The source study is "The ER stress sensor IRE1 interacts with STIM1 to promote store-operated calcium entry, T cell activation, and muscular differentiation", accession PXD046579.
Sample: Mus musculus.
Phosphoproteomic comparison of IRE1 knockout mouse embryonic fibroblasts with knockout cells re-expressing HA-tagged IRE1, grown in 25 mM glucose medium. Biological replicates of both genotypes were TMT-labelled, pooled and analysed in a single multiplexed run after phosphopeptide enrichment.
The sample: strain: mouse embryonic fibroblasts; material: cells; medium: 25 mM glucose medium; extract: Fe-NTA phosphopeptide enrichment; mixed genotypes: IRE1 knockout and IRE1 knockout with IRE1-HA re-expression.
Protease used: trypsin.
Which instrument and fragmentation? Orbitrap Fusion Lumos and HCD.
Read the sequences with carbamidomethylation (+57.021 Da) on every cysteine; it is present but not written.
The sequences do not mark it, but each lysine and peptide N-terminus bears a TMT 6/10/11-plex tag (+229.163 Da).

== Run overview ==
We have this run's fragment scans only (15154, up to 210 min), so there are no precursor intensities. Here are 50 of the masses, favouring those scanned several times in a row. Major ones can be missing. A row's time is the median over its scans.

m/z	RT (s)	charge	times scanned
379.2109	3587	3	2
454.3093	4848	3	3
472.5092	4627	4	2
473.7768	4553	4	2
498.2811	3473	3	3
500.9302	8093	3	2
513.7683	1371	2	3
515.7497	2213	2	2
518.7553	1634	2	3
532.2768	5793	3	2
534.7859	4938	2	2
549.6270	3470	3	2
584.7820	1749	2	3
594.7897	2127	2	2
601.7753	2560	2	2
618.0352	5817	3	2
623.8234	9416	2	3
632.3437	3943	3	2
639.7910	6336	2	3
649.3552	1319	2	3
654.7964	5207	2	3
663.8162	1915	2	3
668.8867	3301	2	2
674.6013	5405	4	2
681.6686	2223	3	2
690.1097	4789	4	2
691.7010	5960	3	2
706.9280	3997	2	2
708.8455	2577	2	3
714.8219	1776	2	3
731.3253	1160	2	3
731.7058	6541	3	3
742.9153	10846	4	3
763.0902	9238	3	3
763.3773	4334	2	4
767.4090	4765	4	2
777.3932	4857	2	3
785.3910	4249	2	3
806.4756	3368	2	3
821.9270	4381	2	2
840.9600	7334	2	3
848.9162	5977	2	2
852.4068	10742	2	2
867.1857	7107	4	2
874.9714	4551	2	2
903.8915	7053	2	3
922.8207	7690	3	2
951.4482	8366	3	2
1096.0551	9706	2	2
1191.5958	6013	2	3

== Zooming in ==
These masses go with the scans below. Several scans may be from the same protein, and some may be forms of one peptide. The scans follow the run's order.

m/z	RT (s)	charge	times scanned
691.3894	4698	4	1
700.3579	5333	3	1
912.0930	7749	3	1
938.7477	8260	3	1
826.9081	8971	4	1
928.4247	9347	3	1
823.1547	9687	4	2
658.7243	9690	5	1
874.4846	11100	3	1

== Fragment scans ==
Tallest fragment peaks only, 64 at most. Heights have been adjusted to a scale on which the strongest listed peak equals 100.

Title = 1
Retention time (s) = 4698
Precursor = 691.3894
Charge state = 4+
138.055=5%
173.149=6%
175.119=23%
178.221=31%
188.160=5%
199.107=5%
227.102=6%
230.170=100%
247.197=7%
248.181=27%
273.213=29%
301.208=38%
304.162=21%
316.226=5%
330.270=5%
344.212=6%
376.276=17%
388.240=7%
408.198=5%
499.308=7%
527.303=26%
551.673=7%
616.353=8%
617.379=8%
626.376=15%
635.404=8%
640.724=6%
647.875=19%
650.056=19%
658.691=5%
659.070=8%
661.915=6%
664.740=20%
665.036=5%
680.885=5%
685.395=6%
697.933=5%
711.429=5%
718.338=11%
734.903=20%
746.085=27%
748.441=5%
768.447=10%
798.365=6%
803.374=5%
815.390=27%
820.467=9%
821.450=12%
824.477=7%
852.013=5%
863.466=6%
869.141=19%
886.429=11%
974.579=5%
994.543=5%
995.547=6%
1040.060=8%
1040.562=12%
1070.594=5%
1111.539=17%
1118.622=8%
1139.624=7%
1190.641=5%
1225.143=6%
Plausible peptides:
1. APEPPKTDKPGAAPPSTEER (prob. 90%)
Annotated peaks:
y1	175.119
int(PE-CO)	199.107
int(PE)	227.102
cleaved tag	230.170
a1	273.213
b1	301.208
y2	304.162
y7²⁺	408.198
a3	499.308
b3	527.303
b12³⁺	626.376
b8²⁺	647.875
b13³⁺	650.056
y6	718.338
y12²⁺	734.903
y17³⁺	746.085
int(PPKTD)	768.447
y7-NH3	798.365
y7	815.390
b18³⁺	820.467
y19³⁺	821.450
y8	886.429
b13²⁺	974.579
y11	1111.539
y17²⁺	1118.622

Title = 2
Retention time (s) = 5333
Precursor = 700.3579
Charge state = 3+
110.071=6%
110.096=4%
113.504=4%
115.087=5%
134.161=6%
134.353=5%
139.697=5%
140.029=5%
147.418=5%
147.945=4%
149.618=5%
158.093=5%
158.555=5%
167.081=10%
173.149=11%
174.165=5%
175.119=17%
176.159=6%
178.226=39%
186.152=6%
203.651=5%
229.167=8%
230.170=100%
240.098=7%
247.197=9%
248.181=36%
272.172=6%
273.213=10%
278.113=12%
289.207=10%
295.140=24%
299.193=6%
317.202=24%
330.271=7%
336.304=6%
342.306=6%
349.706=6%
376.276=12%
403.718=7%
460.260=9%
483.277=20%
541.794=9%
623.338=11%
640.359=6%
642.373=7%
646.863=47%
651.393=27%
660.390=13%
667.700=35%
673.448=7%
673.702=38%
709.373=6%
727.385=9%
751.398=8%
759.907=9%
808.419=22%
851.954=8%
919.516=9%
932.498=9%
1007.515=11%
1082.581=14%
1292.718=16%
Plausible peptides:
1. SPS[Phospho]PEPIYNSEGKR (prob. 85%)
Annotated peaks:
y1-NH3	158.093
y1	175.119
cleaved tag	230.170
a1	289.207
b1	317.202
y6²⁺	460.260
b3-H3PO4	483.277
y7²⁺	541.794
y9²⁺	646.863
p-H3PO4³⁺	667.700
b5-H3PO4	709.373
y11-NH3²⁺	751.398
y11²⁺	759.907
y6	919.516
y7	1082.581
y9	1292.718

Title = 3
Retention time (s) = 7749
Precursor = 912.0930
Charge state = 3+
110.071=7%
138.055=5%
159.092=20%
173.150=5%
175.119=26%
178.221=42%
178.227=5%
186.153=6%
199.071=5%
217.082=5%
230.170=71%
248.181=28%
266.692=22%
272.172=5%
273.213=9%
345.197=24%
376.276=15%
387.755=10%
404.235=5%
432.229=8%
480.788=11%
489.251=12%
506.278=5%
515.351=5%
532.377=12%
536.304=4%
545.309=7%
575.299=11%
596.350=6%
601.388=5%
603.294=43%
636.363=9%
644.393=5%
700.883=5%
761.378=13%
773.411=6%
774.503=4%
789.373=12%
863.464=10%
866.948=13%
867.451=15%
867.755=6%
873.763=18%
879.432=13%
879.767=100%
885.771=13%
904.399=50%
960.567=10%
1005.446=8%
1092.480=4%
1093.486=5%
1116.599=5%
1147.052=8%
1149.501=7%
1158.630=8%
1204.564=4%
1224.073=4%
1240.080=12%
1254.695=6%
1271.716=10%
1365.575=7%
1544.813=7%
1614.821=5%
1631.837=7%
Plausible peptides:
1. DSGNWDTSGSELS[Phospho]EGELEKR (prob. 99%)
Annotated peaks:
imm(W)	159.092
y1	175.119
int(DT-H2O)	199.071
int(DT)	217.082
cleaved tag	230.170
y2²⁺	266.692
b1	345.197
y4²⁺	387.755
a2	404.235
b2	432.229
y6²⁺	480.788
b3	489.251
y2-NH3	515.351
y2	532.377
y7-H2O²⁺	536.304
y7²⁺	545.309
a4	575.299
b4	603.294
y9-H3PO4²⁺	636.363
y3-NH3	644.393
y10-H3PO4²⁺	700.883
a5	761.378
y4	774.503
b5	789.373
y14-H3PO4²⁺	866.948
y14-H3PO4²⁺ iso1	867.451
p-H3PO4³⁺	879.432
b6	904.399
y6	960.567
b7	1005.446
b8	1092.480
b8 iso1	1093.486
b9	1149.501
y8-H3PO4	1158.630
y9-H3PO4	1271.716
b11	1365.575
y12-H3PO4	1544.813
y13-H3PO4	1631.837

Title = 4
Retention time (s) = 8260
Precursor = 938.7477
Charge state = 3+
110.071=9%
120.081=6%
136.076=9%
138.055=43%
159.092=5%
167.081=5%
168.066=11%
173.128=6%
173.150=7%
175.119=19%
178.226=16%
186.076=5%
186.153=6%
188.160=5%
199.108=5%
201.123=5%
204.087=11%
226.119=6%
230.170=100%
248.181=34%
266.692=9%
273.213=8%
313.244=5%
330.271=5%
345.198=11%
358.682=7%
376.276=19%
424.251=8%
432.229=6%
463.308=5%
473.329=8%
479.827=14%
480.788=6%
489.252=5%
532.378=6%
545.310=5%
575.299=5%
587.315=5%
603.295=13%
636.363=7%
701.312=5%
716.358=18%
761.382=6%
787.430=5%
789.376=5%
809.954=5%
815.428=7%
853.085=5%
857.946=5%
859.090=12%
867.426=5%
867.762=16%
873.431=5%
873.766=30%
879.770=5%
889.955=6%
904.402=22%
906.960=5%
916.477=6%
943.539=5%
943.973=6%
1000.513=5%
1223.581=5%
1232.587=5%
Plausible peptides:
1. DSGNWDTS[Phospho]GSELS[Phospho]EGELEKR (prob. 35%)
2. DSGNWDTSGS[Phospho]ELS[Phospho]EGELEKR (prob. 35%)
3. DSGNWDT[Phospho]SGSELS[Phospho]EGELEKR (prob. 20%)
The peaks do not settle the modification site.
Annotated peaks, taking the likeliest candidate:
imm(W)	159.092
y1	175.119
cleaved tag	230.170
y2²⁺	266.692
b1	345.198
b2	432.229
y6²⁺	480.788
b3	489.252
y2	532.378
y7²⁺	545.310
a4	575.299
b4	603.295
y9-H3PO4²⁺	636.363
a5	761.382
b5	789.376
b6	904.402
y6-NH3	943.539

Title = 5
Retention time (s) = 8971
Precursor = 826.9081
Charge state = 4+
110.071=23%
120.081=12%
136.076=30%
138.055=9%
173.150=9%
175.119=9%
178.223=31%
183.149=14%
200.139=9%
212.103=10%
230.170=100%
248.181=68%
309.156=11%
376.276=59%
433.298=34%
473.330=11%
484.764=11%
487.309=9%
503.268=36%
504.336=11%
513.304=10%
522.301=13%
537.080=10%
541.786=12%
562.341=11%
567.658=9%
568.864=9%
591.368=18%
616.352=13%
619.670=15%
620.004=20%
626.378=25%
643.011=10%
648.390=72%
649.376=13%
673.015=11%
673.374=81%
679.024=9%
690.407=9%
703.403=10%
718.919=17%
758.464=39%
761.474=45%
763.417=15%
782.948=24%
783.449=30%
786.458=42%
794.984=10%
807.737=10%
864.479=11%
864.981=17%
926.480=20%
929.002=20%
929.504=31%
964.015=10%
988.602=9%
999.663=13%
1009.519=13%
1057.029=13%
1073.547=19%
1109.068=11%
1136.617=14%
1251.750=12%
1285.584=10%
Plausible peptides:
1. TGDLGIPPNPEDRS[Phospho]PSPEPIYNSEGK (prob. 45%)
2. TGDLGIPPNPEDRSPS[Phospho]PEPIYNSEGK (prob. 45%)
The peaks do not settle the modification site.
Annotated peaks, taking the likeliest candidate:
imm(Y)	136.076
cleaved tag	230.170
int(PPN)	309.156
y1	376.276
y2	433.298
b3	503.268
y3	562.341
b4	616.352
y4	649.376
b5	673.374
a6	758.464
y5	763.417
b6	786.458
y6	926.480
y17-H3PO4²⁺	1057.029
y8	1136.617

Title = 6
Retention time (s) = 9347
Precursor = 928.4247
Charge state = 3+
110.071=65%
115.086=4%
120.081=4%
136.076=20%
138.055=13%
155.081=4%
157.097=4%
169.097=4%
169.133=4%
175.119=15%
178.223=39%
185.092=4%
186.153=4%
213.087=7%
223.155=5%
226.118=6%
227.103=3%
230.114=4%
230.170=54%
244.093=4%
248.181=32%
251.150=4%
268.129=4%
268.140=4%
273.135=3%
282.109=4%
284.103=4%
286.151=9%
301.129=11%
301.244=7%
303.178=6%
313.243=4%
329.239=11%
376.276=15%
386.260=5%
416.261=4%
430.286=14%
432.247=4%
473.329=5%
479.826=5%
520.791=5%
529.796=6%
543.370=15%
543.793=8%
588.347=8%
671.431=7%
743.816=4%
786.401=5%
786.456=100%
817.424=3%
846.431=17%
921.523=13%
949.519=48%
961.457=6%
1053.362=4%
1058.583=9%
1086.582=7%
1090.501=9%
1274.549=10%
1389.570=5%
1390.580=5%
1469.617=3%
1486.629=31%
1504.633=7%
Plausible peptides:
1. VTLQDYHLPDS[Phospho]DEDEETAIQR (prob. 99%)
Annotated peaks:
imm(H)	110.071
imm(Y)	136.076
y1	175.119
int(PD-CO)	185.092
int(PD)	213.087
int(HL-CO)	223.155
cleaved tag	230.170
int(QD)	244.093
int(HL)	251.150
int(YH-CO)	273.135
y2-NH3	286.151
int(YH)	301.129
a1	301.244
y2	303.178
b1	329.239
y3	416.261
b2	430.286
b3	543.370
b7²⁺	543.793
y5	588.347
b4	671.431
y13-H3PO4²⁺	743.816
b5	786.456
y7	846.431
a6	921.523
b6	949.519
y8	961.457
a7	1058.583
b7	1086.582
y9	1090.501
y11-H3PO4	1274.549
y12-H3PO4	1389.570
y12-H3PO4 iso1	1390.580
y13-H3PO4	1486.629

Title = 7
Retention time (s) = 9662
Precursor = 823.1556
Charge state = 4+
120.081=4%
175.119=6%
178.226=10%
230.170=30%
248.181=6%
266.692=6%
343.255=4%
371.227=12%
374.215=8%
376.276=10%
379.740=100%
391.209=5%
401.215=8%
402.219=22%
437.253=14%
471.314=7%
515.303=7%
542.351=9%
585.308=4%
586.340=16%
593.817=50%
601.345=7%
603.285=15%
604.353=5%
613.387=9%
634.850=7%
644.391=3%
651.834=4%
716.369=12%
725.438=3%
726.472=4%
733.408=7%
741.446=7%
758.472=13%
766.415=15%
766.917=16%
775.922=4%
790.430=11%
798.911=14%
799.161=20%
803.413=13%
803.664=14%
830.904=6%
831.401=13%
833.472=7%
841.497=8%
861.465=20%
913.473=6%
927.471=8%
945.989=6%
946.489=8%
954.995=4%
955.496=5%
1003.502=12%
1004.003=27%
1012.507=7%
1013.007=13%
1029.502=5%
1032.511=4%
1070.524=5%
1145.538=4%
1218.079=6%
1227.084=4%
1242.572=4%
Plausible peptides:
1. GDLAFGAPGPRPPS[Phospho]PFDDPTDDPERK (prob. 99%)
Annotated peaks:
imm(F)	120.081
cleaved tag	230.170
y2²⁺	266.692
y4-NH3²⁺	371.227
y1	376.276
y4²⁺	379.740
b2	402.219
y5²⁺	437.253
b3	515.303
y8-NH3²⁺	585.308
b4	586.340
y8²⁺	593.817
b11²⁺	634.850
y3-NH3	644.391
b5	733.408
y4-NH3	741.446
y4	758.472
b14-H3PO4²⁺	766.415
b14-H3PO4²⁺ iso1	766.917
b6	790.430
y12²⁺	830.904
a7	833.472
b7	861.465
b17-H3PO4²⁺	945.989
b17-H3PO4²⁺ iso1	946.489
b18-H3PO4²⁺	1003.502
b18-H3PO4²⁺ iso1	1004.003

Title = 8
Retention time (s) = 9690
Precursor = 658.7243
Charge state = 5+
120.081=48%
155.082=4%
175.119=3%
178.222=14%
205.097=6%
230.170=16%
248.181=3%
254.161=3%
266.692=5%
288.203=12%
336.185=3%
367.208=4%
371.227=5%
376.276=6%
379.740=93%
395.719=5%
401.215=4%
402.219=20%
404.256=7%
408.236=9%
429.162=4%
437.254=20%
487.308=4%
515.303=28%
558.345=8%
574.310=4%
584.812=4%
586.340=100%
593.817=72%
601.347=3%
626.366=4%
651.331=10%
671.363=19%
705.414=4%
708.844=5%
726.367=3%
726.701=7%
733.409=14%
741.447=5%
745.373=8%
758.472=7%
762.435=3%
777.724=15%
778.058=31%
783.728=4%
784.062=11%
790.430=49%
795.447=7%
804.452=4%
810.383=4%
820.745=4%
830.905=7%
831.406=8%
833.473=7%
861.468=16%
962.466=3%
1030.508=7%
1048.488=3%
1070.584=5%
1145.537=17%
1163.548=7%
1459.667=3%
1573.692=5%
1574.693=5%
Same neutral mass as scan 7, in a different charge state and at about the same time. Recurring here: that scan's b7, y1, y2²⁺, y4, y4²⁺, y5²⁺, y8²⁺ and y12²⁺.
Plausible peptides:
1. GDLAFGAPGPRPPS[Phospho]PFDDPTDDPERK (prob. 99%)
Annotated peaks:
imm(F)	120.081
int(PG)	155.082
int(FG)	205.097
cleaved tag	230.170
int(PR)	254.161
y2²⁺	266.692
y4-NH3²⁺	371.227
y1	376.276
y4²⁺	379.740
b2	402.219
int(PGPR)	408.236
int(DDPT)	429.162
y5²⁺	437.254
a3	487.308
b3	515.303
a4	558.345
y8-H2O²⁺	584.812
b4	586.340
y8²⁺	593.817
y9²⁺	651.331
a5	705.414
y10²⁺	708.844
b5	733.409
y4-NH3	741.447
y4	758.472
a6	762.435
b6	790.430
y19³⁺	810.383
y12²⁺	830.905
y12²⁺ iso1	831.406
a7	833.473
b7	861.468
y15-H3PO4²⁺	962.466

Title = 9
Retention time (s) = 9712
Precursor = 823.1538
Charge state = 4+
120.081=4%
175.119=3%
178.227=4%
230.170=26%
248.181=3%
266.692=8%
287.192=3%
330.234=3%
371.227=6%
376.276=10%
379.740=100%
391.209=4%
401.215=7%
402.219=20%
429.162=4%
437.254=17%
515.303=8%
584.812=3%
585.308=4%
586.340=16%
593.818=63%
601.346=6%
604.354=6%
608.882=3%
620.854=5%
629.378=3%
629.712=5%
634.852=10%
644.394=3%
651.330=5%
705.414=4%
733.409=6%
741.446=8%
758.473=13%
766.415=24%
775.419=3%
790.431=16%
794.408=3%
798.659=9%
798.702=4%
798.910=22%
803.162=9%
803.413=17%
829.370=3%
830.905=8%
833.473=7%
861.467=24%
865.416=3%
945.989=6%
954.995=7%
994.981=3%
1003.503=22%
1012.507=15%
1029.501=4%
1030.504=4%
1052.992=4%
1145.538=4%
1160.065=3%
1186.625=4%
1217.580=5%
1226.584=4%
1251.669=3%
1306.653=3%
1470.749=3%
The same neutral mass as scan 8, in a different charge state and at about the same time. Recurring here: that scan's y1, y2²⁺, y4, y4²⁺, y5²⁺, y8²⁺, y9²⁺ and y12²⁺.
Plausible peptides:
1. GDLAFGAPGPRPPS[Phospho]PFDDPTDDPERK (prob. 99%)
Annotated peaks:
imm(F)	120.081
cleaved tag	230.170
y2²⁺	266.692
b1	287.192
y4-NH3²⁺	371.227
y1	376.276
y4²⁺	379.740
b2	402.219
int(DDPT)	429.162
y5²⁺	437.254
b3	515.303
y8-H2O²⁺	584.812
y8-NH3²⁺	585.308
b4	586.340
y8²⁺	593.818
b11²⁺	634.852
y3-NH3	644.394
y9²⁺	651.330
a5	705.414
b5	733.409
y4-NH3	741.446
y4	758.473
b14-H3PO4²⁺	766.415
b6	790.431
p-H3PO4⁴⁺	798.659
p-H3PO4⁴⁺ iso1	798.910
y12²⁺	830.905
a7	833.473
b7	861.467
y13-H3PO4²⁺	865.416
b17-H3PO4²⁺	945.989
b17²⁺	994.981
b18-H3PO4²⁺	1003.503
b21-H3PO4²⁺	1160.065
y8	1186.625
b22-H3PO4²⁺	1217.580
b11-NH3	1251.669

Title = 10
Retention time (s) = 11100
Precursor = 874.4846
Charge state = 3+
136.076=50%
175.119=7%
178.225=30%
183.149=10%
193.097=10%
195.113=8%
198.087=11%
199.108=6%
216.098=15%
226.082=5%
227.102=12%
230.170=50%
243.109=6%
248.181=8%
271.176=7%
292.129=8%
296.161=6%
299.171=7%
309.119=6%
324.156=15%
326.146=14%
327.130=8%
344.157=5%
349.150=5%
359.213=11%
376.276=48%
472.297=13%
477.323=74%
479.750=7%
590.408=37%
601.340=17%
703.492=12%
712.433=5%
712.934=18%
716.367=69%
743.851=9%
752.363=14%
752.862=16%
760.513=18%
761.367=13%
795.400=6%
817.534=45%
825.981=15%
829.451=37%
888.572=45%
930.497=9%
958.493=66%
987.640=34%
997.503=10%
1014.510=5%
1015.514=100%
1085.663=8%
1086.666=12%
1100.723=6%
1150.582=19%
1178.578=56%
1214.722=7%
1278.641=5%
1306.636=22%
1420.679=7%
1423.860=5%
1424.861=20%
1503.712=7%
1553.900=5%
Plausible peptides:
1. ELEDLEGYQNTIVAGGLITK (prob. 99%)
Annotated peaks:
imm(Y)	136.076
int(NT-H2O)	198.087
int(NT)	216.098
cleaved tag	230.170
int(QN)	243.109
int(YQ)	292.129
int(AGGL)	299.171
int(QNT-H2O)	326.146
int(QNT)	344.157
int(GYQ)	349.150
b1	359.213
y1	376.276
b2	472.297
y2	477.323
y3	590.408
b3	601.340
y4	703.492
b4	716.367
y5	760.513
y6	817.534
b5	829.451
y7	888.572
a6	930.497
b6	958.493
y8	987.640
b7-H2O	997.503
b7	1015.514
y9	1100.723
a8	1150.582
b8	1178.578
a9	1278.641
b9	1306.636
b10	1420.679
b11-H2O	1503.712

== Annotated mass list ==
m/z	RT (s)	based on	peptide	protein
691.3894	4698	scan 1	APEPPKTDKPGAAPPSTEER	Med12
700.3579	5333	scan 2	SPS[Phospho]PEPIYNSEGKR	Sf1
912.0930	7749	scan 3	DSGNWDTSGSELS[Phospho]EGELEKR	Prpf40a
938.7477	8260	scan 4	DSGNWDTS[Phospho]GSELS[Phospho]EGELEKR (site uncertain)	Prpf40a
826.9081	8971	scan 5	TGDLGIPPNPEDRS[Phospho]PSPEPIYNSEGK (site uncertain)	Sf1
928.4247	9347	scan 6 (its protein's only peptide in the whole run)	VTLQDYHLPDS[Phospho]DEDEETAIQR	Zfyve19 (rests on one peptide)
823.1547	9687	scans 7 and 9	GDLAFGAPGPRPPS[Phospho]PFDDPTDDPERK	Med12
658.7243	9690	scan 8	GDLAFGAPGPRPPS[Phospho]PFDDPTDDPERK	Med12
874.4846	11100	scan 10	ELEDLEGYQNTIVAGGLITK	Prpf40a

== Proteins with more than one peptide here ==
- Scans 1, 7, 8 and 9: 2 peptides of Mediator of RNA polymerase II transcription subunit 12 (Med12, A2AGH6). These scans cover residues 623-648 and 1765-1784 of its 2190 residues.
- Scans 2 and 5: 2 peptides of Splicing factor 1 (Sf1, Q64213). These scans cover residues 67-93 of its 653 residues.
- Scans 3, 4 and 10: 2 peptides of Pre-mRNA-processing factor 40 homolog A (Prpf40a, Q9R1C7). These scans cover residues 214-233 and 922-941 of its 953 residues.